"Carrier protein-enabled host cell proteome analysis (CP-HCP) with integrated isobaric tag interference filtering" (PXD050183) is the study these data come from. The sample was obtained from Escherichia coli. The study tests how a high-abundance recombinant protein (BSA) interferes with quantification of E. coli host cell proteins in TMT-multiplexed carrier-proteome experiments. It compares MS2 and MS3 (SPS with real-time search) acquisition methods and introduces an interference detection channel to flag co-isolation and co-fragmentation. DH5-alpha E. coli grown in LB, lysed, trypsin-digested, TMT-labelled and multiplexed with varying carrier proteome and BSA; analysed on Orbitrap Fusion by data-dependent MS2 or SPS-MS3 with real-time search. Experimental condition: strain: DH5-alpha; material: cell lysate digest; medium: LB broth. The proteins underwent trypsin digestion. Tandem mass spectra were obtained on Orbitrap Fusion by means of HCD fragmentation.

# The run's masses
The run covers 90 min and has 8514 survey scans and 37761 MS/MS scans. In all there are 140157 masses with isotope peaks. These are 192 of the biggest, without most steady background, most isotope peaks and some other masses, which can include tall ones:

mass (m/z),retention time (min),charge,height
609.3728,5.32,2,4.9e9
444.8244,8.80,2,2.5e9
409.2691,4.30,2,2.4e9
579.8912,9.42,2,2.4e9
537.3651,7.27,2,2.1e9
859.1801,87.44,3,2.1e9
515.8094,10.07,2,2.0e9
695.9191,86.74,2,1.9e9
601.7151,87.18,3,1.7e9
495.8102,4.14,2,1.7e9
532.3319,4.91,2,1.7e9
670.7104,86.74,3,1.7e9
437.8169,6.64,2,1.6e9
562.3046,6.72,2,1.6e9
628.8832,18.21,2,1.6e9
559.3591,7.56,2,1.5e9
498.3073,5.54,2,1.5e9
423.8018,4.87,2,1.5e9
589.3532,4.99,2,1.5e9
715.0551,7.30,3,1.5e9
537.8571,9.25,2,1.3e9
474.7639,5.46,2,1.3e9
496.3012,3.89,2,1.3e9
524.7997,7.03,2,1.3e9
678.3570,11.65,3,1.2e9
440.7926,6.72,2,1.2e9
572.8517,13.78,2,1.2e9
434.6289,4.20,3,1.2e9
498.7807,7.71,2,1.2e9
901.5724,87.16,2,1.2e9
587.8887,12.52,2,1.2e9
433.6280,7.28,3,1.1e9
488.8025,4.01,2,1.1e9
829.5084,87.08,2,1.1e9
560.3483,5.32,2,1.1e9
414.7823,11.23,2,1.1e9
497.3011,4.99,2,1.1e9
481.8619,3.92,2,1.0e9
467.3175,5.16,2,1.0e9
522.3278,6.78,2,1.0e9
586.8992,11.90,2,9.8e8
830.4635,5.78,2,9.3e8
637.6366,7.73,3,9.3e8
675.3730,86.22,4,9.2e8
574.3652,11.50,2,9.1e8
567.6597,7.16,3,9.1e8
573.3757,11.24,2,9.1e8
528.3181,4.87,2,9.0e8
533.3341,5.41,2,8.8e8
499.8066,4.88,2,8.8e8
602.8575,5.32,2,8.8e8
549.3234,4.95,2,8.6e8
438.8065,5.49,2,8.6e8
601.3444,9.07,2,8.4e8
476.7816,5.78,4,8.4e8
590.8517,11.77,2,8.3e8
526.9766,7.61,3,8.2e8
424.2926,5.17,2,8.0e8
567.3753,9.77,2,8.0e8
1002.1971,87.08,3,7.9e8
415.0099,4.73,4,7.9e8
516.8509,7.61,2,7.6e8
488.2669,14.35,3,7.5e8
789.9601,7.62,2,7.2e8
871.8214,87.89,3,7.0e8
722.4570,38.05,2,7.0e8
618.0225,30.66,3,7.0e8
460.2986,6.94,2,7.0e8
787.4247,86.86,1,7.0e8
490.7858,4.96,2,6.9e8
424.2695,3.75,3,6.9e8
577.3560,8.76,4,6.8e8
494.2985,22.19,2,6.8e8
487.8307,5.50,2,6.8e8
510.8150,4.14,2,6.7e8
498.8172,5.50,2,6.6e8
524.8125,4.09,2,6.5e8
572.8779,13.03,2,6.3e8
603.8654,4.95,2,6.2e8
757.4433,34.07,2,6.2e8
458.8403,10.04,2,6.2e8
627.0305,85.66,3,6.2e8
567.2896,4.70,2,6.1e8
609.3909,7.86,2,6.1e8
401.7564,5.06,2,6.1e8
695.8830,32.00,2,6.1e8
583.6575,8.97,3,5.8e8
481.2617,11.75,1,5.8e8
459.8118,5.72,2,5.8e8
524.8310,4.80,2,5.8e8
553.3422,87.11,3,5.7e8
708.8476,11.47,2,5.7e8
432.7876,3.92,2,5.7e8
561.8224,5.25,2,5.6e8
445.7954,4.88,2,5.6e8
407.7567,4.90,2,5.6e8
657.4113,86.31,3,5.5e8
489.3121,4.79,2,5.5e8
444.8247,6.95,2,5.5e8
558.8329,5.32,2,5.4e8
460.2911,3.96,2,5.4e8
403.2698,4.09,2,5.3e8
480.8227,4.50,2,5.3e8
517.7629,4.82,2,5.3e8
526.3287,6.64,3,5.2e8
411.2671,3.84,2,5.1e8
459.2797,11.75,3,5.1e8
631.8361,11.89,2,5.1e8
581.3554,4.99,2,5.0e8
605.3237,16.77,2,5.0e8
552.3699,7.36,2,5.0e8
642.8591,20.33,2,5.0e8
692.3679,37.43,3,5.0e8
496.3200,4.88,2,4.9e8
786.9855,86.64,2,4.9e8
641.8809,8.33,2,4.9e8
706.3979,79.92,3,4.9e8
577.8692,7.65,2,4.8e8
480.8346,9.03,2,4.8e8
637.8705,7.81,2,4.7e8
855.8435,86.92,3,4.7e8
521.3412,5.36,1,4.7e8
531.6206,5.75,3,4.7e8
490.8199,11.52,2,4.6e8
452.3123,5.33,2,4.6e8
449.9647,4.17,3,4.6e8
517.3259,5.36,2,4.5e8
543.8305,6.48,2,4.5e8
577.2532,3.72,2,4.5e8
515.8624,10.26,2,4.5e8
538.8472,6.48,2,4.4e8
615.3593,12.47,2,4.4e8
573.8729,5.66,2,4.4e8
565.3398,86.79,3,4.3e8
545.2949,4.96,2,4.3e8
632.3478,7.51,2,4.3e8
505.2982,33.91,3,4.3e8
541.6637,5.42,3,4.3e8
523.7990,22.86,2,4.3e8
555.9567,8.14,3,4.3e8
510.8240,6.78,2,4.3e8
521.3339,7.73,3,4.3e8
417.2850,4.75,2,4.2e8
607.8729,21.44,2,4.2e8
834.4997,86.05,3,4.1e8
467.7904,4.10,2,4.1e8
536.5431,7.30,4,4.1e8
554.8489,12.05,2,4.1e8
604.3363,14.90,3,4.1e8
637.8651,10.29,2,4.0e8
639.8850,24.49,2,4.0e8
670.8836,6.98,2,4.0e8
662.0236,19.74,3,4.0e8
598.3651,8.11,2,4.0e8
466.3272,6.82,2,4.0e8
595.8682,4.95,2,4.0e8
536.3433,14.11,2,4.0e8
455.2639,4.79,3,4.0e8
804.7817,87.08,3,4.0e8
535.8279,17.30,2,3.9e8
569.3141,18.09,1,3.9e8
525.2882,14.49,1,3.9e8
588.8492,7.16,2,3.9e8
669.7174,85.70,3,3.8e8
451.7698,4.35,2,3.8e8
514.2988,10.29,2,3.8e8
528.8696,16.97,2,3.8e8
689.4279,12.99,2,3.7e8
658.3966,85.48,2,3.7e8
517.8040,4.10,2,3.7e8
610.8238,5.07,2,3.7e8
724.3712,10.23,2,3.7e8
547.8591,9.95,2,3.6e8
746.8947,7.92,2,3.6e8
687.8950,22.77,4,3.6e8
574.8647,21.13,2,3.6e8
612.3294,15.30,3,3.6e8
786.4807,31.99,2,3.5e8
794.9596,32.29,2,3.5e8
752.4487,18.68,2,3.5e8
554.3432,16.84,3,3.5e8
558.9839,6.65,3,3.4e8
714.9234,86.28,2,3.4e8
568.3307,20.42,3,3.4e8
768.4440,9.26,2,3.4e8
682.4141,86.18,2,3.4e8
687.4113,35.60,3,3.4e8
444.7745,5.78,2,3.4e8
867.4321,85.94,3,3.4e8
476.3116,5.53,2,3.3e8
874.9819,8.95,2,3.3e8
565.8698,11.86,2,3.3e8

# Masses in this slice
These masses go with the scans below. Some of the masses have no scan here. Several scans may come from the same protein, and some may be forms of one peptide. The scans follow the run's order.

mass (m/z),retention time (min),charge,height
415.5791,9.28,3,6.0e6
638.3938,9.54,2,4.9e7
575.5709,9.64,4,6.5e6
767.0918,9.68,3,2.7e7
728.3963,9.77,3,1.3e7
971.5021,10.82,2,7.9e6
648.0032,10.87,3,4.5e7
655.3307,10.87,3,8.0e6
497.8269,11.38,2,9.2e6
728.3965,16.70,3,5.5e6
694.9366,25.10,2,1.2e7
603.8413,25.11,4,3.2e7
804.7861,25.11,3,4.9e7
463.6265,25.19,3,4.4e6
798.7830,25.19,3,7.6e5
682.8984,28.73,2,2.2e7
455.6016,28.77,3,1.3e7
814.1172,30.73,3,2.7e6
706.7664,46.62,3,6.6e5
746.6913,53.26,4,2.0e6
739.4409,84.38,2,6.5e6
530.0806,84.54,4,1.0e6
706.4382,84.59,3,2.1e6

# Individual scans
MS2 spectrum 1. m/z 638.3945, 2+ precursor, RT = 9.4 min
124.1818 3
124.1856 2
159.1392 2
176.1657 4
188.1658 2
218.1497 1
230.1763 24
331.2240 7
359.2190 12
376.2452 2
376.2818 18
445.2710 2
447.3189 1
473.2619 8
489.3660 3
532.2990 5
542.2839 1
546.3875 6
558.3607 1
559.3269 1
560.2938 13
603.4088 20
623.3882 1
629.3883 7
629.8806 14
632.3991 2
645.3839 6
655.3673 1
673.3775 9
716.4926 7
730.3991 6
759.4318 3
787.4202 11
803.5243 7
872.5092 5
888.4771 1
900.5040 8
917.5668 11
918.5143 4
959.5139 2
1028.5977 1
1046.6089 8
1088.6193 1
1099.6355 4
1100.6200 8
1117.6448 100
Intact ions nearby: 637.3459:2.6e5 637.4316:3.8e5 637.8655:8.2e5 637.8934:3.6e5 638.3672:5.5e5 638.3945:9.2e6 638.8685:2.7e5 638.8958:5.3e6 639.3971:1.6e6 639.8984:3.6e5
Peptide candidates:
* [+229.1629]-ENSLGGIK[+229.1629] 0.99
Source protein: Small ribosomal subunit protein uS2 (rpsB, P0A7V2)
Marked peaks: {"331.22": "a1", "359.22": "b1", "376.28": "y1", "445.27": "a2", "473.26": "b2", "489.37": "y2", "532.30": "a3", "542.28": "b3-H2O", "546.39": "y3", "560.29": "b3", "603.41": "y4", "629.39": "precursor-H2O 2+", "629.88": "precursor-NH3 2+", "645.38": "a4", "655.37": "b4-H2O", "673.38": "b4", "716.49": "y5", "730.40": "b5", "759.43": "a6", "787.42": "b6", "803.52": "y6", "872.51": "a7", "900.50": "b7", "917.57": "y7"}

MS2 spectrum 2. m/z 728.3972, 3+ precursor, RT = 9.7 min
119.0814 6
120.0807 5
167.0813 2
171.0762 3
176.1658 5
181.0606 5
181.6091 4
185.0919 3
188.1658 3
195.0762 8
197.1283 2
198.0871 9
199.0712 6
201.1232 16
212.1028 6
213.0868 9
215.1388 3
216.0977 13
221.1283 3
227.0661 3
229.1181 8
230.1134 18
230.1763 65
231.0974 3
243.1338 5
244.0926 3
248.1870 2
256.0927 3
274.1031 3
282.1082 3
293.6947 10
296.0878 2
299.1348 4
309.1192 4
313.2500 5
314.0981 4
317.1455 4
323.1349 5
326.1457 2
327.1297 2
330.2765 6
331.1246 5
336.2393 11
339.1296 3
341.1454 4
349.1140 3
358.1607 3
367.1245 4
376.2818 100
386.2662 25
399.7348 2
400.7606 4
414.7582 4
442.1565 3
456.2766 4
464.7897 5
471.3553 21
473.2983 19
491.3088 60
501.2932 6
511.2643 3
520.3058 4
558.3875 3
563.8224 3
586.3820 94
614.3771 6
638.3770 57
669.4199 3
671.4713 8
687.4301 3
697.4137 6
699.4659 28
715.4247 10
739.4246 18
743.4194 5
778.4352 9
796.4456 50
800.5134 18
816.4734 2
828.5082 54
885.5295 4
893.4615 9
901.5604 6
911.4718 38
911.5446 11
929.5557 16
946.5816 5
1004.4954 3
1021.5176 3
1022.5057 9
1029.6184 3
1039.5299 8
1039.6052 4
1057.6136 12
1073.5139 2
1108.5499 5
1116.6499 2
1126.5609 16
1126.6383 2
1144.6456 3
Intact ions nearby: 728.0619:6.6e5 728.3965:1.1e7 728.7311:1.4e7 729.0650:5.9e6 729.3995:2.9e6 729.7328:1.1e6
Peptide candidates:
* LK[+229.1629]DLETQSQDGTFDK[+229.1629] 0.99
Source protein: Small ribosomal subunit protein uS2 (rpsB, P0A7V2)
Marked peaks: {"120.08": "imm F", "198.09": "internal QS-H2O", "201.12": "internal DL-CO", "212.10": "internal TQ-H2O", "213.09": "internal ET-H2O", "215.14": "internal LE-CO", "216.10": "internal QS", "229.12": "internal DL", "230.11": "internal TQ", "231.10": "internal ET", "243.13": "internal LE", "244.09": "internal QD", "256.09": "internal DGT-H2O", "274.10": "internal DGT", "293.69": "b3 2+", "299.13": "internal TQS-H2O", "317.15": "internal TQS", "331.12": "internal SQD", "358.16": "internal DLE", "376.28": "y1", "414.76": "b5 2+", "456.28": "b6-H2O 2+", "471.36": "b2", "473.30": "y2-H2O", "491.31": "y2", "511.26": "y7-H2O 2+", "520.31": "b7-H2O 2+", "558.39": "a3", "563.82": "b8-H2O 2+", "586.38": "b3", "638.38": "y3", "671.47": "a4", "699.47": "b4", "715.42": "internal K[+229.1629]DLE", "739.42": "y4", "778.44": "y5-H2O", "796.45": "y5", "800.51": "a5", "828.51": "b5", "893.46": "y6-H2O", "901.56": "a6", "911.47": "y6", "911.54": "b6-H2O", "929.56": "b6", "1021.52": "y7-H2O", "1022.51": "y7-NH3", "1029.62": "a7", "1039.53": "y7", "1039.61": "b7-H2O", "1057.61": "b7", "1108.55": "y8-H2O", "1116.65": "a8", "1126.56": "y8", "1126.64": "b8-H2O", "1144.65": "b8"}

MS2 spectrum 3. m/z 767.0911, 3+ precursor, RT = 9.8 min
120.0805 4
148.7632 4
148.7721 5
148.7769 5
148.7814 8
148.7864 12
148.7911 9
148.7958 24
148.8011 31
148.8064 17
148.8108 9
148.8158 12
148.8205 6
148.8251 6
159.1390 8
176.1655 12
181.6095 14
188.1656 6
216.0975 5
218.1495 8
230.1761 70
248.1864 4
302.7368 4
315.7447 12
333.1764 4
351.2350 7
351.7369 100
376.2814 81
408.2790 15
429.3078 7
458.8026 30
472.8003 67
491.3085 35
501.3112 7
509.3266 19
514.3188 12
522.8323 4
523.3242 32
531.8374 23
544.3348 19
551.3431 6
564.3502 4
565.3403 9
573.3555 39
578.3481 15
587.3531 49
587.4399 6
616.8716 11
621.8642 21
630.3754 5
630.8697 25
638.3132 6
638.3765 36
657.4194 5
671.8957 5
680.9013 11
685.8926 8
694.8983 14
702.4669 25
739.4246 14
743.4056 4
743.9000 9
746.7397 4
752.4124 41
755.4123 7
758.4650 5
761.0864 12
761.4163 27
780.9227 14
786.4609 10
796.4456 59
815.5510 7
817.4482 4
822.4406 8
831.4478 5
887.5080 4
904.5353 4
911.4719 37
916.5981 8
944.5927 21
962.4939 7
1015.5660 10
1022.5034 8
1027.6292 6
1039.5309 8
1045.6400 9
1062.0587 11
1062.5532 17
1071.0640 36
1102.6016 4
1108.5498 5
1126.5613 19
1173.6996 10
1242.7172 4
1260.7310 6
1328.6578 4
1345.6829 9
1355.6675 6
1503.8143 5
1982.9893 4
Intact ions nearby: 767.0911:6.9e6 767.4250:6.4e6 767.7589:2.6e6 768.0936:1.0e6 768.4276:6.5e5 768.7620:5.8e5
Compared with scan 2, the neutral mass is about 116.08 Da heavier. The peaks in common include scan 2's y1, y2, y3, y4, y5, y6, y7 and y8. Shifted by that mass, divided by the ion's charge: that scan's b2 to 587.44 (b1 here), b3 to 702.47 (b2 here), b3 2+ to 351.74 (b2 2+ here), b4 to 815.55 (b3 here), b5 to 944.59 (b4 here).
Peptide candidates:
* [+229.1629]-K[+229.1629]DLETQSQDGTFDK[+229.1629] 0.99
Source protein: Small ribosomal subunit protein uS2 (rpsB, P0A7V2)
Marked peaks: {"120.08": "imm F", "351.74": "b2 2+", "376.28": "y1", "408.28": "b3 2+", "472.80": "b4 2+", "491.31": "y2", "514.32": "b5-H2O 2+", "523.32": "b5 2+", "578.35": "b6-H2O 2+", "587.35": "b6 2+", "587.44": "b1", "621.86": "b7-H2O 2+", "630.87": "b7 2+", "638.38": "y3", "685.89": "b8-H2O 2+", "694.90": "b8 2+", "702.47": "b2", "739.42": "y4", "743.41": "b9-H2O 2+", "743.90": "b9-NH3 2+", "752.41": "b9 2+", "761.09": "precursor-H2O 3+", "761.42": "precursor-NH3 3+", "780.92": "b10 2+", "796.45": "y5", "815.55": "b3", "822.44": "b11-H2O 2+", "831.45": "b11 2+", "911.47": "y6", "916.60": "a4", "944.59": "b4", "962.49": "b13 2+", "1022.50": "y7-NH3", "1027.63": "b5-H2O", "1039.53": "y7", "1045.64": "b5", "1108.55": "y8-H2O", "1126.56": "y8", "1173.70": "b6", "1242.72": "b7-H2O", "1260.73": "b7", "1355.67": "y10", "1503.81": "b9"}

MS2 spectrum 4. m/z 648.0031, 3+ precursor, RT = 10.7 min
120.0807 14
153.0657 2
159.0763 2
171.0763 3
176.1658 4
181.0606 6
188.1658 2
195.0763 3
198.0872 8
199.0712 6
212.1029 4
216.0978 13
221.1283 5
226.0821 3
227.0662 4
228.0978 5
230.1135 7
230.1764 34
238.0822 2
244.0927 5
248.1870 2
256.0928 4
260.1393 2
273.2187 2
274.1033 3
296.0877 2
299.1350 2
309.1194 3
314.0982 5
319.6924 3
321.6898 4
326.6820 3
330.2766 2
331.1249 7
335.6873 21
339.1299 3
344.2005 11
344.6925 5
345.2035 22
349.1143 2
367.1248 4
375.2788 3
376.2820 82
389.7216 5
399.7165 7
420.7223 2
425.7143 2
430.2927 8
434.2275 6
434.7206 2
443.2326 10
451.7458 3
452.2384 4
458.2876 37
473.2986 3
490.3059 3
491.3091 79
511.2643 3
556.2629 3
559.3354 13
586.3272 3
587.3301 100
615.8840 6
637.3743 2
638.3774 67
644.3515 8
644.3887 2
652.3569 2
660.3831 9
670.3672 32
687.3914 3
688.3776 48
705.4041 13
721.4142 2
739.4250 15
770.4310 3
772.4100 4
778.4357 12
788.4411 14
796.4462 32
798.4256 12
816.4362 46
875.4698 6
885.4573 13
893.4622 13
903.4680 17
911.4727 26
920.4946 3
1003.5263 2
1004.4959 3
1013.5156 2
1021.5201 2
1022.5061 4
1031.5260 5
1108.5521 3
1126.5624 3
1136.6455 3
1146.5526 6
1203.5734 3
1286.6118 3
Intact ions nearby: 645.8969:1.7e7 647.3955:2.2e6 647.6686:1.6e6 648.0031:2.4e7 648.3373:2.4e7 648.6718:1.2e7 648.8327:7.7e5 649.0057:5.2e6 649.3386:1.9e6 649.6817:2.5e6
Against scan 2, the neutral mass is about 241.18 Da lighter. Shared peaks include scan 2's y1, y2, y3, y4, y5, y6 and y8. Shifted by that mass: scan 2's b3 to 345.20 (b1 here), b4 to 458.29 (b2 here), b5 to 587.33 (b3 here), b6 to 688.38 (b4 here), b7 to 816.44 (b5 here).
Peptide candidates:
* [+229.1629]-DLETQSQDGTFDK[+229.1629] 0.99
Source protein: Small ribosomal subunit protein uS2 (rpsB, P0A7V2)
Marked peaks: {"120.08": "imm F", "159.08": "internal GT", "198.09": "internal QS-H2O", "212.10": "internal TQ-H2O", "216.10": "internal QS", "230.11": "internal TQ", "244.09": "internal QD", "256.09": "internal DGT-H2O", "274.10": "internal DGT", "319.69": "y3 2+", "331.12": "internal SQD", "345.20": "b1", "376.28": "y1", "389.72": "y5-H2O 2+", "430.29": "a2", "458.29": "b2", "473.30": "y2-H2O", "491.31": "y2", "511.26": "y7-H2O 2+", "559.34": "a3", "587.33": "b3", "638.38": "y3", "660.38": "a4", "670.37": "b4-H2O", "688.38": "b4", "721.41": "y4-H2O", "739.43": "y4", "778.44": "y5-H2O", "788.44": "a5", "796.45": "y5", "798.43": "b5-H2O", "816.44": "b5", "875.47": "a6", "885.46": "b6-H2O", "893.46": "y6-H2O", "903.47": "b6", "911.47": "y6", "1013.52": "b7-H2O", "1021.52": "y7-H2O", "1022.51": "y7-NH3", "1031.53": "b7", "1108.55": "y8-H2O", "1126.56": "y8", "1146.55": "b8", "1203.57": "b9", "1286.61": "b10-H2O"}

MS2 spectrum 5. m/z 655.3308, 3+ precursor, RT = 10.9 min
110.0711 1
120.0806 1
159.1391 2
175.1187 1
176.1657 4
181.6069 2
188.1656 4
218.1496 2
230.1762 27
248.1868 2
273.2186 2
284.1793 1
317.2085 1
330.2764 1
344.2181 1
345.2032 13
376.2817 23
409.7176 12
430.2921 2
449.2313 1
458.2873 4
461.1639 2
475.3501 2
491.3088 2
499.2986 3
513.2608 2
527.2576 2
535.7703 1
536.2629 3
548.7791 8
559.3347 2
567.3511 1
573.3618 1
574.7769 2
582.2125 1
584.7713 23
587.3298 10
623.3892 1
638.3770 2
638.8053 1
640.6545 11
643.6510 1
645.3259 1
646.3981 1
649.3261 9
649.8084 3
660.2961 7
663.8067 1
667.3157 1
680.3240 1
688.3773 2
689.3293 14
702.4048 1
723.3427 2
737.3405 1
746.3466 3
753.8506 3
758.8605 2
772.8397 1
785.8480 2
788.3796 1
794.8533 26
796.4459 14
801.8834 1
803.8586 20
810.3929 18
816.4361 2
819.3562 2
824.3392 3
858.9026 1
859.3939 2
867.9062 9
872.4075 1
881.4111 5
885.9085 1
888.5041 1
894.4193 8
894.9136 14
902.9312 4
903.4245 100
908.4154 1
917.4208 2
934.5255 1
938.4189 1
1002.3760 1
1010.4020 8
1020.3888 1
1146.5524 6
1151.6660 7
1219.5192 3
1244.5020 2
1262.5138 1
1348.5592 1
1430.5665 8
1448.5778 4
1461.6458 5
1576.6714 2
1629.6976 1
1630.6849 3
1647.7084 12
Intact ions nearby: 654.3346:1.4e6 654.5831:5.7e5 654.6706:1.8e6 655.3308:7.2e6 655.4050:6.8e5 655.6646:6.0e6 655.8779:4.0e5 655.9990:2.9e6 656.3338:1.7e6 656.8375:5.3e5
Compared with scan 4, the neutral mass is about 21.98 Da heavier. The peaks in common include that scan's b2, b3, b4, b5, y1, y2, y3 and y5.
Peptide candidates:
* [+229.1629]-DLETQSQDGTFDK[+229.1629] and a sodium ion in place of a proton (+21.982 Da), position not fixed by the fragments 0.90
Source protein: Small ribosomal subunit protein uS2 (rpsB, P0A7V2)
Marked peaks: {"120.08": "imm F", "317.21": "a1", "345.20": "b1", "376.28": "y1", "430.29": "a2", "458.29": "b2", "491.31": "y2", "559.33": "a3", "574.78": "y8 2+", "587.33": "b3", "638.38": "y3", "638.81": "y9 2+", "649.33": "precursor-H2O 3+", "680.32": "y10-H2O 2+", "688.38": "b4", "689.33": "y10 2+", "753.85": "y11 2+", "796.45": "y5", "801.88": "y12-NH3 2+", "810.39": "y12 2+", "816.44": "b5"}

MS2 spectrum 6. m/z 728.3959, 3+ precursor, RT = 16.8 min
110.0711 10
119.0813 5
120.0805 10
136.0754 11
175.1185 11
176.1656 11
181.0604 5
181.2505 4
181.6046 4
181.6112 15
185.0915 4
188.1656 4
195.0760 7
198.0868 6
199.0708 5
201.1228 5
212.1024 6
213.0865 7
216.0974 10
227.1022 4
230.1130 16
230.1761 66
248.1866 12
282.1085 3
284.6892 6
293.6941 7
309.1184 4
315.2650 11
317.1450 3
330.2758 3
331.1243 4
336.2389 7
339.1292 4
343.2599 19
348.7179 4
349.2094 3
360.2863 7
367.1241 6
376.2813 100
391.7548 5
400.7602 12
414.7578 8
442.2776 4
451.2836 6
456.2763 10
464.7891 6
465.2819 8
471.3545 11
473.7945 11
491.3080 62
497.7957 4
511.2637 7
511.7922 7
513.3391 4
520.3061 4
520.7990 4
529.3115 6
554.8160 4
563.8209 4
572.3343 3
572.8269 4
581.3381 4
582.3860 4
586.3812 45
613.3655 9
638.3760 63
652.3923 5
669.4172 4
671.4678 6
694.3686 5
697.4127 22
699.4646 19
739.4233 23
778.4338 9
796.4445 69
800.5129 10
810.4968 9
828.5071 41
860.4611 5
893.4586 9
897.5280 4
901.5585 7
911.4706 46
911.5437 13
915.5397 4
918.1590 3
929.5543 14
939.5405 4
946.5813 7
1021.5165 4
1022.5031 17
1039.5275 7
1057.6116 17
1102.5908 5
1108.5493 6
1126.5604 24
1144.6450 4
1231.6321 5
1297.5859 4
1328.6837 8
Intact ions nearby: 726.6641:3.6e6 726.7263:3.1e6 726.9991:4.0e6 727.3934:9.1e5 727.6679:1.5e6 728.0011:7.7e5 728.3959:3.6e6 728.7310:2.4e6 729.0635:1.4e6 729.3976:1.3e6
Same precursor as scan 2, but 7 min later. Recurring here: scan 2's y1, y2, y3, y4, y5, y6, y7 and y8.
Peptide candidates:
* LK[+229.1629]DLETQSQDGTFDK[+229.1629] 0.98
Source protein: Small ribosomal subunit protein uS2 (rpsB, P0A7V2)
Marked peaks: {"120.08": "imm F", "198.09": "internal QS-H2O", "212.10": "internal TQ-H2O", "216.10": "internal QS", "230.11": "internal TQ", "284.69": "b3-H2O 2+", "293.69": "b3 2+", "317.15": "internal TQS", "331.12": "internal SQD", "376.28": "y1", "414.76": "b5 2+", "456.28": "b6-H2O 2+", "465.28": "b6 2+", "471.35": "b2", "491.31": "y2", "511.26": "y7-H2O 2+", "520.31": "b7-H2O 2+", "520.80": "b7-NH3 2+", "529.31": "b7 2+", "563.82": "b8-H2O 2+", "572.83": "b8 2+", "586.38": "b3", "638.38": "y3", "671.47": "a4", "694.37": "b10 2+", "699.46": "b4", "739.42": "y4", "778.43": "y5-H2O", "796.44": "y5", "800.51": "a5", "810.50": "b5-H2O", "828.51": "b5", "893.46": "y6-H2O", "901.56": "a6", "911.47": "y6", "911.54": "b6-H2O", "929.55": "b6", "1021.52": "y7-H2O", "1022.50": "y7-NH3", "1039.53": "y7", "1057.61": "b7", "1108.55": "y8-H2O", "1126.56": "y8", "1144.65": "b8"}

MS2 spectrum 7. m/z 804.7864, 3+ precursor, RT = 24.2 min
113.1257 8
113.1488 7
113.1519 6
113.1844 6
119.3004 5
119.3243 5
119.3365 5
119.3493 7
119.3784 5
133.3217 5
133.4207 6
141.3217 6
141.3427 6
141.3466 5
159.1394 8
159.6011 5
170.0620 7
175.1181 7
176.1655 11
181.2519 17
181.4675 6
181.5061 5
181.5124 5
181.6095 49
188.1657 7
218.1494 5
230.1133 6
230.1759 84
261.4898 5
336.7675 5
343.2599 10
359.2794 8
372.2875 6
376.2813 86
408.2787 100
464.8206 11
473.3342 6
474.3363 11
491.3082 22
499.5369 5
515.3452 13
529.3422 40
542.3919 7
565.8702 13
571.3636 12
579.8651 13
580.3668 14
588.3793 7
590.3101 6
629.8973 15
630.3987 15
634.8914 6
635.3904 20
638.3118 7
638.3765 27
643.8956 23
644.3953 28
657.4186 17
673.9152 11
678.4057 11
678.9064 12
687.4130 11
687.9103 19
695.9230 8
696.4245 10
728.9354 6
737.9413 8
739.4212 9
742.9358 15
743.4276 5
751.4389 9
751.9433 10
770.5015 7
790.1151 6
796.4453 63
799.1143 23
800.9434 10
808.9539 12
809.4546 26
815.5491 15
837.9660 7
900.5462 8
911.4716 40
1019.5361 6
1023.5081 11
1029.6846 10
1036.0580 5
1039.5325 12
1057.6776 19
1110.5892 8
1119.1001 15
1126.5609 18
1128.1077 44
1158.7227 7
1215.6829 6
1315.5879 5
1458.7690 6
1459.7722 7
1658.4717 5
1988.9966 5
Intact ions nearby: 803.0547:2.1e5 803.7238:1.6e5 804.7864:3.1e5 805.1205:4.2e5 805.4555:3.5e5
Compared with scan 2, the neutral mass is about 229.17 Da heavier. The peaks in common include that scan's y1, y2, y3, y4, y5, y6, y7 and y8. Moved by the same mass, divided by the ion's charge: that scan's b3 to 815.55, b3 2+ to 408.28, b5 to 1057.68, b5 2+ to 529.34, b6 to 1158.72.
Peptide candidates:
* [+229.1629]-LK[+229.1629]DLETQSQDGTFDK[+229.1629] 0.99
Source protein: Small ribosomal subunit protein uS2 (rpsB, P0A7V2)
Marked peaks: {"230.11": "internal TQ", "343.26": "b1", "376.28": "y1", "408.28": "b3 2+", "464.82": "b4 2+", "491.31": "y2", "529.34": "b5 2+", "579.87": "b6 2+", "580.37": "b6 2+ isotope", "634.89": "b7-H2O 2+", "635.39": "b7-NH3 2+", "638.38": "y3", "643.90": "b7 2+", "644.40": "b7 2+ isotope", "678.41": "b8-H2O 2+", "678.91": "b8-NH3 2+", "687.41": "b8 2+", "739.42": "y4", "742.94": "b9-NH3 2+", "751.44": "b9 2+", "751.94": "b9 2+ isotope", "796.45": "y5", "799.11": "precursor-NH3 3+", "808.95": "b10 2+", "815.55": "b3", "911.47": "y6", "1029.68": "a5", "1039.53": "y7", "1057.68": "b5", "1126.56": "y8", "1158.72": "b6"}

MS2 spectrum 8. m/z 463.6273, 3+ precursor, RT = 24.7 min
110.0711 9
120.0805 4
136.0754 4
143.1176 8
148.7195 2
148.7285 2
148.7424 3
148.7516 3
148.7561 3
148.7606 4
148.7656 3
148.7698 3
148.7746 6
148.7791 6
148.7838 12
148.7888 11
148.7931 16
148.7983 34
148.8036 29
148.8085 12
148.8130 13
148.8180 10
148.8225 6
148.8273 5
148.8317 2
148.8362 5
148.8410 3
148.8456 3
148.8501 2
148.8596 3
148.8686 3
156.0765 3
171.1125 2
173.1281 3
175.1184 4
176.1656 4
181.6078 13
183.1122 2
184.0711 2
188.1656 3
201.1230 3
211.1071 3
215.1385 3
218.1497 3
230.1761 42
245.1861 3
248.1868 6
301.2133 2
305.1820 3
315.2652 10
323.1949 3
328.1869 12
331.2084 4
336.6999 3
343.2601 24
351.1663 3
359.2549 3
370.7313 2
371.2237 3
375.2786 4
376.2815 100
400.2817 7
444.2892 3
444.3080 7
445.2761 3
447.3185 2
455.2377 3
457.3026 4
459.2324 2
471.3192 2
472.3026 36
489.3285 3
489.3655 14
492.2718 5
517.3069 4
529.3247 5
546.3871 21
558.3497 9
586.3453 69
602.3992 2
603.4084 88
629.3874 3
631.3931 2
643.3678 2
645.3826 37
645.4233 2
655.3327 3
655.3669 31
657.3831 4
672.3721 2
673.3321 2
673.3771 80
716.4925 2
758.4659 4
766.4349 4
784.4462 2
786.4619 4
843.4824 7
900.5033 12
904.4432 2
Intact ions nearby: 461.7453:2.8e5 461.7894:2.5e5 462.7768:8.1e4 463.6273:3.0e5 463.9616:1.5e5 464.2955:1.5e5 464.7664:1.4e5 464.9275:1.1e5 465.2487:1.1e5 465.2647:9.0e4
Compared with scan 1, this peptide measures about 113.09 Da heavier. Shared peaks include that scan's y1, y2, y3, y4 and y5. Moved by the same mass: that scan's b1 to 472.30 (b2 here), b2 to 586.35 (b3 here), b3 to 673.38 (b4 here), b4 to 786.46 (b5 here), b5 to 843.48 (b6 here).
Peptide candidates:
* [+229.1629]-LENSLGGIK[+229.1629] 0.99
Source protein: Small ribosomal subunit protein uS2 (rpsB, P0A7V2)
Marked peaks: {"143.12": "internal LG-CO", "171.11": "internal LG", "245.19": "y2 2+", "315.27": "a1", "343.26": "b1", "359.25": "y1-NH3", "376.28": "y1", "444.31": "a2", "472.30": "b2", "489.37": "y2", "546.39": "y3", "558.35": "a3", "586.35": "b3", "603.41": "y4", "645.38": "a4", "655.37": "b4-H2O", "673.38": "b4", "716.49": "y5", "758.47": "a5", "786.46": "b5", "843.48": "b6", "900.50": "b7"}

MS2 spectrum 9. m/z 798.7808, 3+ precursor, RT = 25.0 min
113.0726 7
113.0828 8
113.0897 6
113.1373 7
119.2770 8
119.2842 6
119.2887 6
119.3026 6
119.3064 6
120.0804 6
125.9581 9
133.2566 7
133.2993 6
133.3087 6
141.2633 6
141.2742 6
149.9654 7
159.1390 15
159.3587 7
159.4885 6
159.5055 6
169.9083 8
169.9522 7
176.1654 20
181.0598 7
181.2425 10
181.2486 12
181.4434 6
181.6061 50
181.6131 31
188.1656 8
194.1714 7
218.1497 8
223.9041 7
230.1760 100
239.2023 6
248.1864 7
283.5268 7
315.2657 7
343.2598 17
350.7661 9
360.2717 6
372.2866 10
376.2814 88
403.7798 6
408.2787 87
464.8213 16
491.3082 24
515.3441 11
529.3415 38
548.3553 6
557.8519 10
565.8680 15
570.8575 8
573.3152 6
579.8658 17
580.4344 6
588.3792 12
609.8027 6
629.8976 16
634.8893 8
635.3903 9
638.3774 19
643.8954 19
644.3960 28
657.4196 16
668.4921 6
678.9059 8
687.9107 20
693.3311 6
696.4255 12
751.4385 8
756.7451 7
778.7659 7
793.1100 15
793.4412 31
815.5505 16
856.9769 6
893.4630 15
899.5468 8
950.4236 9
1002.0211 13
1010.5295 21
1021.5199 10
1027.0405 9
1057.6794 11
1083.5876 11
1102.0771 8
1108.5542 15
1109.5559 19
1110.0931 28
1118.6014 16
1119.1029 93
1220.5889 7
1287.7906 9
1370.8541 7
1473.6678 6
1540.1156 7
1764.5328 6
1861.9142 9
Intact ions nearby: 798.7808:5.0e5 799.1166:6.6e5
Against scan 7, the neutral mass is about 18.02 Da lighter. The peaks in common include that scan's b5, b5 2+, b6 2+, b7 2+, b9 2+, y1, y2 and y3. Shifted by that mass: that scan's y6 to 893.46, y7 to 1021.52, y8 to 1108.55.
Peptide candidates:
* [+229.1629]-LK[+229.1629]DLETQSQDGT[-18.0106]FDK[+229.1629] 0.55
* [+229.1629]-LK[+229.1629]DLETQSQD[-18.0106]GTFDK[+229.1629] 0.35
Positional isomers that this scan does not fully resolve.
Source protein: Small ribosomal subunit protein uS2 (rpsB, P0A7V2)
Marked peaks (top candidate): {"120.08": "imm F", "315.27": "a1", "343.26": "b1", "350.77": "b2 2+", "376.28": "y1", "408.28": "b3 2+", "464.82": "b4 2+", "491.31": "y2", "529.34": "b5 2+", "570.86": "b6-H2O 2+", "579.87": "b6 2+", "609.80": "y9-H2O 2+", "634.89": "b7-H2O 2+", "635.39": "b7-NH3 2+", "638.38": "y3", "643.90": "b7 2+", "644.40": "b7 2+ isotope", "678.91": "b8-NH3 2+", "751.44": "b9 2+", "793.11": "precursor-NH3 3+", "793.44": "precursor-NH3 3+ isotope", "815.55": "b3", "893.46": "y6", "1021.52": "y7", "1057.68": "b5", "1108.55": "y8", "1109.56": "y8 isotope"}

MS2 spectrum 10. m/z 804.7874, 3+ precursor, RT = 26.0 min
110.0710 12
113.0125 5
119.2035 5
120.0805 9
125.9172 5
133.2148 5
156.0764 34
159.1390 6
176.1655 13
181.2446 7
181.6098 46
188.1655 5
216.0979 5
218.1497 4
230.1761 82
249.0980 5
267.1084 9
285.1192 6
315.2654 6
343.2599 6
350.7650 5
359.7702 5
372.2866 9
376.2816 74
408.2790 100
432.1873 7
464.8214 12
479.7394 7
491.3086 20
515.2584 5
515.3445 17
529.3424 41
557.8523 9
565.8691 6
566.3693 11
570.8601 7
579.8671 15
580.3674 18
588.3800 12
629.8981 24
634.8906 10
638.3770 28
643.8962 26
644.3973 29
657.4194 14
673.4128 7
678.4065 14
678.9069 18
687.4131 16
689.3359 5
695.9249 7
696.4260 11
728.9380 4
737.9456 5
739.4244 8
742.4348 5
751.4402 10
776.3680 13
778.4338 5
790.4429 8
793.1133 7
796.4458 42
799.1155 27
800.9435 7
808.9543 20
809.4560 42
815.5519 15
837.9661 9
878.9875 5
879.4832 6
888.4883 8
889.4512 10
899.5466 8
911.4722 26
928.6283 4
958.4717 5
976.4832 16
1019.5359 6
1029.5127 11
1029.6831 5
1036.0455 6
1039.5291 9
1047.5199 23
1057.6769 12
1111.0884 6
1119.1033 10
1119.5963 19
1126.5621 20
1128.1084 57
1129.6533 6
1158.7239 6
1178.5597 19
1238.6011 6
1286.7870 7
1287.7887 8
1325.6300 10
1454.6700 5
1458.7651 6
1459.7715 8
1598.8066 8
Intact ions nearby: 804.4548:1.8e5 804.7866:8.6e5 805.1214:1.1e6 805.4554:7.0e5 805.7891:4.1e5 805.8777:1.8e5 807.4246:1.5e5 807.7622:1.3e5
Same precursor as scan 7, but 2 min later. Shared peaks include that scan's y1, y2, y3, y4, y5, y6, y7 and y8.
Peptide candidates:
* [+229.1629]-LK[+229.1629]DLETQSQDGTFDK[+229.1629] 0.99
Source protein: Small ribosomal subunit protein uS2 (rpsB, P0A7V2)
Marked peaks: {"120.08": "imm F", "216.10": "internal QS", "315.27": "a1", "343.26": "b1", "350.77": "b2 2+", "376.28": "y1", "408.28": "b3 2+", "464.82": "b4 2+", "491.31": "y2", "529.34": "b5 2+", "570.86": "b6-H2O 2+", "579.87": "b6 2+", "580.37": "b6 2+ isotope", "634.89": "b7-H2O 2+", "638.38": "y3", "643.90": "b7 2+", "644.40": "b7 2+ isotope", "678.41": "b8-H2O 2+", "678.91": "b8-NH3 2+", "687.41": "b8 2+", "739.42": "y4", "742.43": "b9-H2O 2+", "751.44": "b9 2+", "778.43": "y5-H2O", "796.45": "y5", "799.12": "precursor-NH3 3+", "808.95": "b10 2+", "815.55": "b3", "878.99": "b12-H2O 2+", "879.48": "b12-NH3 2+", "911.47": "y6", "928.63": "b4", "1029.68": "a5", "1039.53": "y7", "1057.68": "b5", "1126.56": "y8", "1158.72": "b6", "1286.79": "b7", "1287.79": "b7 isotope"}

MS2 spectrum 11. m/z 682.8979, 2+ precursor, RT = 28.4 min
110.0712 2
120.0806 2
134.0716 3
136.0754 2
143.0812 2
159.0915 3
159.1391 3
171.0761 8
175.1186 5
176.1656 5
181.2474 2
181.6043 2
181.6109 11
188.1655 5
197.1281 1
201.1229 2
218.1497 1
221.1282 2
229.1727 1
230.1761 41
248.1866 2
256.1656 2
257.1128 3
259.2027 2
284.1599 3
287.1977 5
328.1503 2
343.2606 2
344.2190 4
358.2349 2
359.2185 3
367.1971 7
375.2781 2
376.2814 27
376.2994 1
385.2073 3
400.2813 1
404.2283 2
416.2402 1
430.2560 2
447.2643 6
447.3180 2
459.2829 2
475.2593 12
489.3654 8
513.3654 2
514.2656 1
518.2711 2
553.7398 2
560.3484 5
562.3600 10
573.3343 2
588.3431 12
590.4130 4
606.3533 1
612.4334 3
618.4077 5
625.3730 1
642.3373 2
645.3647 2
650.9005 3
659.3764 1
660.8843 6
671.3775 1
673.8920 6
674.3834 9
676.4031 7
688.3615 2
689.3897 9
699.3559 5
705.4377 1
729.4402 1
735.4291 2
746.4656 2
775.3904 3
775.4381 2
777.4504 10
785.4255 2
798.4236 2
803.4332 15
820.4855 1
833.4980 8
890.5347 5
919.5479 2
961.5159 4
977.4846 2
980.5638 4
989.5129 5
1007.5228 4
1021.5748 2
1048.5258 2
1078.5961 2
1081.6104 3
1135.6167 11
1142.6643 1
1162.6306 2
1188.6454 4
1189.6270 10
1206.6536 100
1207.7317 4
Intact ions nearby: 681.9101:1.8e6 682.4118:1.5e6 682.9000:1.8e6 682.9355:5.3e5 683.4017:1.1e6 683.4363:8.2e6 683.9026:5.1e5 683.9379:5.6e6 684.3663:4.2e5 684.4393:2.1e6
Peptide candidates:
* [+229.1629]-GGMLTNWK[+229.1629] 0.99
Source protein: Small ribosomal subunit protein uS2 (rpsB, P0A7V2)
Marked peaks: {"159.09": "imm W", "259.20": "a1", "287.20": "b1", "344.22": "b2", "376.28": "y1", "447.26": "a3", "475.26": "b3", "560.35": "a4", "562.36": "y2", "588.34": "b4", "659.38": "y3-NH3", "671.38": "b5-H2O", "673.89": "precursor-H2O 2+", "674.38": "precursor-NH3 2+", "676.40": "y3", "689.39": "b5", "775.44": "a6", "777.45": "y4", "785.43": "b6-H2O", "803.43": "b6", "890.53": "y5", "961.52": "a7", "989.51": "b7", "1021.57": "y6", "1078.60": "y7"}

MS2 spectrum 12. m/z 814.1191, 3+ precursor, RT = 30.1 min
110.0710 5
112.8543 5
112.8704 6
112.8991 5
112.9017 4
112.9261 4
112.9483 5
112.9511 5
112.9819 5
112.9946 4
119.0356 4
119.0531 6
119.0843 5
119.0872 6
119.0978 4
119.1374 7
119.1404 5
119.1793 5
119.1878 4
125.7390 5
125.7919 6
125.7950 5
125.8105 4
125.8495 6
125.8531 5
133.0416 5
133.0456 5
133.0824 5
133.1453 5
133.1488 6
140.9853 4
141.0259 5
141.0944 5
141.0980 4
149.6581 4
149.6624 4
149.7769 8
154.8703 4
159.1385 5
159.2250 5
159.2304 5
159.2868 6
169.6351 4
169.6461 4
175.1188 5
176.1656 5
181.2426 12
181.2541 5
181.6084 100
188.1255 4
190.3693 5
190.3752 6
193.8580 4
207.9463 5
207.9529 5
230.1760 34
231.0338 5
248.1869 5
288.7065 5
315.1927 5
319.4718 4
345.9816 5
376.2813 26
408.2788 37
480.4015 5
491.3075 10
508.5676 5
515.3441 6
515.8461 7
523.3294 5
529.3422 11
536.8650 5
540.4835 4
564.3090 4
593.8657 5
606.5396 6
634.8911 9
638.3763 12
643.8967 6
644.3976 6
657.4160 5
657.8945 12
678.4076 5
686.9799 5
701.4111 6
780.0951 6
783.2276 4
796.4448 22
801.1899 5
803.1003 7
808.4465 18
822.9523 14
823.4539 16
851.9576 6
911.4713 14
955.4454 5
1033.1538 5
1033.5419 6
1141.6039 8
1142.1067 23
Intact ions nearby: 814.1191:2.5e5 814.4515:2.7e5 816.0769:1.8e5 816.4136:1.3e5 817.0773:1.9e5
Relative to scan 10, the neutral mass is about 28.00 Da heavier. Shared peaks include that scan's b3 2+, b5 2+, y1, y2, y3, y5 and y6. Shifted by that mass, divided by the ion's charge: that scan's b6 2+ to 593.87, b7 2+ to 657.89, b8 2+ to 701.41, b10 2+ to 822.95.
Peptide candidates:
* [+229.1629]-LK[+229.1629]DLET[+27.9949]QSQDGTFDK[+229.1629] 0.75
* [+229.1629]-LK[+229.1629]DLETQS[+27.9949]QDGTFDK[+229.1629] 0.10
Positional isomers that this scan does not fully resolve.
Source protein: Small ribosomal subunit protein uS2 (rpsB, P0A7V2)
Marked peaks (top candidate): {"376.28": "y1", "408.28": "b3 2+", "491.31": "y2", "529.34": "b5 2+", "593.87": "b6 2+", "638.38": "y3", "657.89": "b7 2+", "701.41": "b8 2+", "796.44": "y5", "808.45": "precursor-NH3 3+", "822.95": "b10 2+", "823.45": "b10 2+ isotope", "911.47": "y6"}

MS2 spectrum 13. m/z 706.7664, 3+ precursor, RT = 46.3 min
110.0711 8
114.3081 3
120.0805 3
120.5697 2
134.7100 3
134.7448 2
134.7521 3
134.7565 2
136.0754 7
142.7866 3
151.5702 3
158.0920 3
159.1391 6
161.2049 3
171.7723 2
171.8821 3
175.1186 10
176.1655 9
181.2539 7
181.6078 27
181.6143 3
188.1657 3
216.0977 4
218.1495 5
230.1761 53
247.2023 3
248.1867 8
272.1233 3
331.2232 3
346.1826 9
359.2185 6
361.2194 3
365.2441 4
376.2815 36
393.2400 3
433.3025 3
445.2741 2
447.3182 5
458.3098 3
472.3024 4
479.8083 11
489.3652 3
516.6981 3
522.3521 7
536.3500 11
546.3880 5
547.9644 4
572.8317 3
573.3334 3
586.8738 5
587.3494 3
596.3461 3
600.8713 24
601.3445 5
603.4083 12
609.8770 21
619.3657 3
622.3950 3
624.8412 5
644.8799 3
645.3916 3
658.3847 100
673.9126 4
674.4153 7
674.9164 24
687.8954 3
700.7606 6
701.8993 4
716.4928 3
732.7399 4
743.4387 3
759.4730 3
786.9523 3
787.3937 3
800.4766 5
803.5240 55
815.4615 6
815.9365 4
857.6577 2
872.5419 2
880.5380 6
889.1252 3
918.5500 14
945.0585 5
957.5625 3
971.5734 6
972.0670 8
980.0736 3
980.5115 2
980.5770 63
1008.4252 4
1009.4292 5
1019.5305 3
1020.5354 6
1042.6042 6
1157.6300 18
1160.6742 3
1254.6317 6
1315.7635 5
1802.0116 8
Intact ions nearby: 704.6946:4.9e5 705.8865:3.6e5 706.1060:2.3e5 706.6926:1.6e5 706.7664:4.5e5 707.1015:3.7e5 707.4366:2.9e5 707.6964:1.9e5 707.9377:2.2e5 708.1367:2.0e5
Against scan 8, the neutral mass is about 729.42 Da heavier. Recurring here: scan 8's y1, y2, y3, y4 and y5. Moved by the same mass: that scan's b3 to 1315.76 (b7 here).
Peptide candidates:
* [+229.1629]-ELEK[+229.1629]LEN[+0.9840]SLGGIK[+229.1629] 0.99
Source protein: Small ribosomal subunit protein uS2 (rpsB, P0A7V2)
Marked peaks: {"331.22": "a1", "359.22": "b1", "376.28": "y1", "472.30": "b2", "479.81": "b4 2+", "489.37": "y2", "536.35": "b5 2+", "546.39": "y3", "600.87": "b6 2+", "601.34": "b3", "603.41": "y4", "658.38": "b7 2+", "700.76": "precursor-H2O 3+", "701.90": "b8 2+", "716.49": "y5", "759.47": "y10 2+", "786.95": "b10 2+", "803.52": "y6", "815.46": "b11 2+", "880.54": "y12 2+", "918.55": "y7", "1160.67": "y9", "1315.76": "b7"}

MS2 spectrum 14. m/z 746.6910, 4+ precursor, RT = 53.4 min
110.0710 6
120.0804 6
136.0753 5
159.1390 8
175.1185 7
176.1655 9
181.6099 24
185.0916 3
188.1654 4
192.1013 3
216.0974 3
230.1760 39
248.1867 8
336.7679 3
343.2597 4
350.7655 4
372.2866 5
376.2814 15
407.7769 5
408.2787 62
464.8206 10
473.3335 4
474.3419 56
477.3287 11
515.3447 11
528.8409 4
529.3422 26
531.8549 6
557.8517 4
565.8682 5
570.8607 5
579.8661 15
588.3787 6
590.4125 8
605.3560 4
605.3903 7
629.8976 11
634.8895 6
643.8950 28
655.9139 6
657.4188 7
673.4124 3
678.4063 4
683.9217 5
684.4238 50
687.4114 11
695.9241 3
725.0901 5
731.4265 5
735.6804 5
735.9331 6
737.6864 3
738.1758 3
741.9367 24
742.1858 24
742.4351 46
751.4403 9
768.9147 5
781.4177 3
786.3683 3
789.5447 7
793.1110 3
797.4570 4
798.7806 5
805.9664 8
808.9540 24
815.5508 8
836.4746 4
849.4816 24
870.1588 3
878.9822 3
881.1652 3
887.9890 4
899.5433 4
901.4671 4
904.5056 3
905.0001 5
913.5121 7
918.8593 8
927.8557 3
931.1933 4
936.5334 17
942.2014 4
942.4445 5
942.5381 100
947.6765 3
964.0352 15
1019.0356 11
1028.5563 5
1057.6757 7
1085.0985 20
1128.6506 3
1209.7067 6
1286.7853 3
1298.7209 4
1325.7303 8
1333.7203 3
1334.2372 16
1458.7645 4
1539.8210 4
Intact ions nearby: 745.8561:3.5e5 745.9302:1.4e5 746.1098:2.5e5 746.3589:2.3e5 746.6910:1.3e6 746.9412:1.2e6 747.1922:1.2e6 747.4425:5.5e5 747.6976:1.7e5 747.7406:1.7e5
Against scan 10, this peptide measures about 571.39 Da heavier. The peaks in common include that scan's b5 2+, b6 2+, b7, b7 2+, b8 2+, b9 2+, b10 2+ and y1.
Peptide candidates:
* [+229.1629]-LK[+229.1629]DLETQSQDGTFDK[+229.1629]LTK[+229.1629] 0.99
Source protein: Small ribosomal subunit protein uS2 (rpsB, P0A7V2)
Marked peaks: {"120.08": "imm F", "343.26": "b1", "350.77": "b2 2+", "376.28": "y1", "408.28": "b3 2+", "464.82": "b4 2+", "474.34": "y4 2+", "477.33": "y2", "529.34": "b5 2+", "531.85": "y5 2+", "570.86": "b6-H2O 2+", "579.87": "b6 2+", "590.41": "y3", "605.39": "y6 2+", "634.89": "b7-H2O 2+", "643.90": "b7 2+", "655.91": "y7 2+", "678.41": "b8-H2O 2+", "684.42": "y8 2+", "687.41": "b8 2+", "741.94": "y9 2+", "742.19": "precursor-H2O 4+", "742.44": "precursor-NH3 4+", "751.44": "b9 2+", "797.46": "y10-NH3 2+", "798.78": "b15 3+", "805.97": "y10 2+", "808.95": "b10 2+", "815.55": "b3", "836.47": "b16 3+", "849.48": "y11 2+", "870.16": "b17 3+", "878.98": "b12-H2O 2+", "881.17": "y17 3+", "887.99": "b12 2+", "904.51": "y12-H2O 2+", "905.00": "y12-NH3 2+", "913.51": "y12 2+", "947.68": "y4", "964.04": "y13 2+", "1019.04": "b14 2+", "1028.56": "y14 2+", "1057.68": "b5", "1085.10": "y15 2+", "1286.79": "b7"}

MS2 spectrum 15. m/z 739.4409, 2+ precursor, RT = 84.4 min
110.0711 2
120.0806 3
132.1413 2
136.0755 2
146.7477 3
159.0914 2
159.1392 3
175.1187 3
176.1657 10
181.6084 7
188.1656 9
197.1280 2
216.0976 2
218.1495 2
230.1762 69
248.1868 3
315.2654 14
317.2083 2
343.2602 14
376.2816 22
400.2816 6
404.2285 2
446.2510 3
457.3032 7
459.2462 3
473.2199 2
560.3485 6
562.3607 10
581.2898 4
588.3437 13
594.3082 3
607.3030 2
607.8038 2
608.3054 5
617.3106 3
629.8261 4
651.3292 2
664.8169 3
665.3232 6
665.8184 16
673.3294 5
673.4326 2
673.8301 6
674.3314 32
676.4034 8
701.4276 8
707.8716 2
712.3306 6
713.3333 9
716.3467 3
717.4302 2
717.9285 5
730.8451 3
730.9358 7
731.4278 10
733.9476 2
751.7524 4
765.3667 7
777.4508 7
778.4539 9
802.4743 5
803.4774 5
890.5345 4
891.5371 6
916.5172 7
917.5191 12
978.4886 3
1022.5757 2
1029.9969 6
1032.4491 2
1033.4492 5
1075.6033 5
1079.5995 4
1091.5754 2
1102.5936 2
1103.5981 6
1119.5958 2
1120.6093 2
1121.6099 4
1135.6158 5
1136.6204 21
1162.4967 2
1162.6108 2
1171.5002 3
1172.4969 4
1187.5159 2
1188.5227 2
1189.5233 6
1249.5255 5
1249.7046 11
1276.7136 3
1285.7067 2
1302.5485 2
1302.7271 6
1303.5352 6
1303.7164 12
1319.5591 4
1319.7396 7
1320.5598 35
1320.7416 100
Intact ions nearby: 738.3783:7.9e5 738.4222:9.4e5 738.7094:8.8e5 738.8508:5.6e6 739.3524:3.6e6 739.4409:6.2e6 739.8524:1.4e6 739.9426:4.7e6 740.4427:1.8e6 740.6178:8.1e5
Against scan 11, this peptide measures about 113.09 Da heavier. Shared peaks include that scan's y1, y2, y3, y4 and y5. Moved by the same mass: that scan's b1 to 400.28 (b2 here), b2 to 457.30 (b3 here), b3 to 588.34 (b4 here), b4 to 701.43 (b5 here), b5 to 802.47 (b6 here).
Peptide candidates:
* [+229.1629]-LGGMLTNWK[+229.1629] 0.99
Source protein: Small ribosomal subunit protein uS2 (rpsB, P0A7V2)
Marked peaks: {"159.09": "imm W", "315.27": "a1", "343.26": "b1", "376.28": "y1", "400.28": "b2", "457.30": "b3", "560.35": "a4", "562.36": "y2", "588.34": "b4", "673.43": "a5", "676.40": "y3", "701.43": "b5", "730.94": "precursor-NH3 2+", "777.45": "y4", "802.47": "b6", "890.53": "y5", "916.52": "b7", "1102.59": "b8", "1135.62": "y8"}

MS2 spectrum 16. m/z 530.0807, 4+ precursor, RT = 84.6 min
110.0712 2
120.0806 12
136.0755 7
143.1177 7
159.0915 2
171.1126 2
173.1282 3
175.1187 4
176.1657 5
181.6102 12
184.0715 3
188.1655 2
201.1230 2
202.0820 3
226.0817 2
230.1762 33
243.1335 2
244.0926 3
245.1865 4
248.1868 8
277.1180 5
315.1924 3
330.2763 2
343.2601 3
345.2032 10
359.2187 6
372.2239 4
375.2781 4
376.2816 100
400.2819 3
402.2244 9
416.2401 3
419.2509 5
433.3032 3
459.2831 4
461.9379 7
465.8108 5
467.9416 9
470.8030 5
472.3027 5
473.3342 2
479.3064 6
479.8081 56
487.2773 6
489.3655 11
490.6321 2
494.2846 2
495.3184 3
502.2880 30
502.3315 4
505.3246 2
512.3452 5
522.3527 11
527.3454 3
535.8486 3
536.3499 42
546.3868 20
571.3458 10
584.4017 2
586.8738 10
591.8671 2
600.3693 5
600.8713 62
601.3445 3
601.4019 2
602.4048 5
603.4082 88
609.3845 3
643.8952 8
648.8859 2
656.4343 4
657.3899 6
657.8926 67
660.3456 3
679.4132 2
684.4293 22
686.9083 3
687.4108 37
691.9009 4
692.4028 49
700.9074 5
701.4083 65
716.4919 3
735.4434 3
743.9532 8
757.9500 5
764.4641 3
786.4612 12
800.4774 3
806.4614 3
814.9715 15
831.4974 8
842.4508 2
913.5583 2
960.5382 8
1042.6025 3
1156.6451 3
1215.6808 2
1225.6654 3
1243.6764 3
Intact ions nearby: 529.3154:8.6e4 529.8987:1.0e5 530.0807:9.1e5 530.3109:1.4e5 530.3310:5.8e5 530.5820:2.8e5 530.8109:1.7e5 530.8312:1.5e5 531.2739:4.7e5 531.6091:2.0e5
Against scan 13, the neutral mass is about 0.98 Da lighter. The peaks in common include scan 13's b4 2+, b5 2+, b6 2+, y1, y2, y3, y4 and y5. Shifted by that mass, divided by the ion's charge: scan 13's b7 2+ to 657.89, b8 2+ to 701.41, b10 2+ to 786.46, b11 2+ to 814.97.
Peptide candidates:
* [+229.1629]-ELEK[+229.1629]LENSLGGIK[+229.1629] 0.99
Source protein: Small ribosomal subunit protein uS2 (rpsB, P0A7V2)
Marked peaks: {"143.12": "internal LG-CO", "171.11": "internal LG", "184.07": "internal NS-H2O", "202.08": "internal NS", "245.19": "y2 2+", "359.22": "b1", "376.28": "y1", "459.28": "y7 2+", "470.80": "b4-H2O 2+", "472.30": "b2", "479.81": "b4 2+", "489.37": "y2", "527.35": "b5-H2O 2+", "536.35": "b5 2+", "546.39": "y3", "571.35": "y9-H2O 2+", "591.87": "b6-H2O 2+", "600.87": "b6 2+", "601.34": "b3", "603.41": "y4", "648.89": "b7-H2O 2+", "657.89": "b7 2+", "692.40": "b8-H2O 2+", "701.41": "b8 2+", "716.49": "y5", "757.95": "b9 2+", "786.46": "b10 2+", "806.46": "b11-NH3 2+", "814.97": "b11 2+"}

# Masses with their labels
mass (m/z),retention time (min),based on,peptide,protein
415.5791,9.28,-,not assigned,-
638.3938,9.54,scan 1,[+229.1629]-ENSLGGIK[+229.1629],rpsB
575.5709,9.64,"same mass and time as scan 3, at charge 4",[+229.1629]-K[+229.1629]DLETQSQDGTFDK[+229.1629],rpsB
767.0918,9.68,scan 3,[+229.1629]-K[+229.1629]DLETQSQDGTFDK[+229.1629],rpsB
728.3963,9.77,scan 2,LK[+229.1629]DLETQSQDGTFDK[+229.1629],rpsB
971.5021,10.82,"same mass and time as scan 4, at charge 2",[+229.1629]-DLETQSQDGTFDK[+229.1629],rpsB
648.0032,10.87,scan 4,[+229.1629]-DLETQSQDGTFDK[+229.1629],rpsB
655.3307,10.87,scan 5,"[+229.1629]-DLETQSQDGTFDK[+229.1629], carrying a sodium ion in place of a proton (+21.982 Da) at an undetermined site",rpsB
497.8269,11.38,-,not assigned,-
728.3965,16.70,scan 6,LK[+229.1629]DLETQSQDGTFDK[+229.1629],rpsB
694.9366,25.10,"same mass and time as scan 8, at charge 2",[+229.1629]-LENSLGGIK[+229.1629],rpsB
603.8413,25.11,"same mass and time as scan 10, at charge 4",[+229.1629]-LK[+229.1629]DLETQSQDGTFDK[+229.1629],rpsB
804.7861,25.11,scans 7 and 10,[+229.1629]-LK[+229.1629]DLETQSQDGTFDK[+229.1629],rpsB
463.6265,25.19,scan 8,[+229.1629]-LENSLGGIK[+229.1629],rpsB
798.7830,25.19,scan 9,[+229.1629]-LK[+229.1629]DLETQSQDGT[-18.0106]FDK[+229.1629] (site uncertain),rpsB
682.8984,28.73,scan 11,[+229.1629]-GGMLTNWK[+229.1629],rpsB
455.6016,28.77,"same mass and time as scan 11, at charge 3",[+229.1629]-GGMLTNWK[+229.1629],rpsB
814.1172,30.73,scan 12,[+229.1629]-LK[+229.1629]DLET[+27.9949]QSQDGTFDK[+229.1629] (site uncertain),rpsB
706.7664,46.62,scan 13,[+229.1629]-ELEK[+229.1629]LEN[+0.9840]SLGGIK[+229.1629],rpsB
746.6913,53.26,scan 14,[+229.1629]-LK[+229.1629]DLETQSQDGTFDK[+229.1629]LTK[+229.1629],rpsB
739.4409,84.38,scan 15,[+229.1629]-LGGMLTNWK[+229.1629],rpsB
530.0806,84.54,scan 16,[+229.1629]-ELEK[+229.1629]LENSLGGIK[+229.1629],rpsB
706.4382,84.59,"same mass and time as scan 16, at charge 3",[+229.1629]-ELEK[+229.1629]LENSLGGIK[+229.1629],rpsB

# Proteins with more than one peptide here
- Scans 1, 2, 3, 4, 5, 6, 7, 8, 9, 10, 11, 12, 13, 14, 15 and 16: 9 peptides of Small ribosomal subunit protein uS2 (rpsB, P0A7V2). These scans cover residues 97-105, 114-131 and 140-152 of its 241 residues.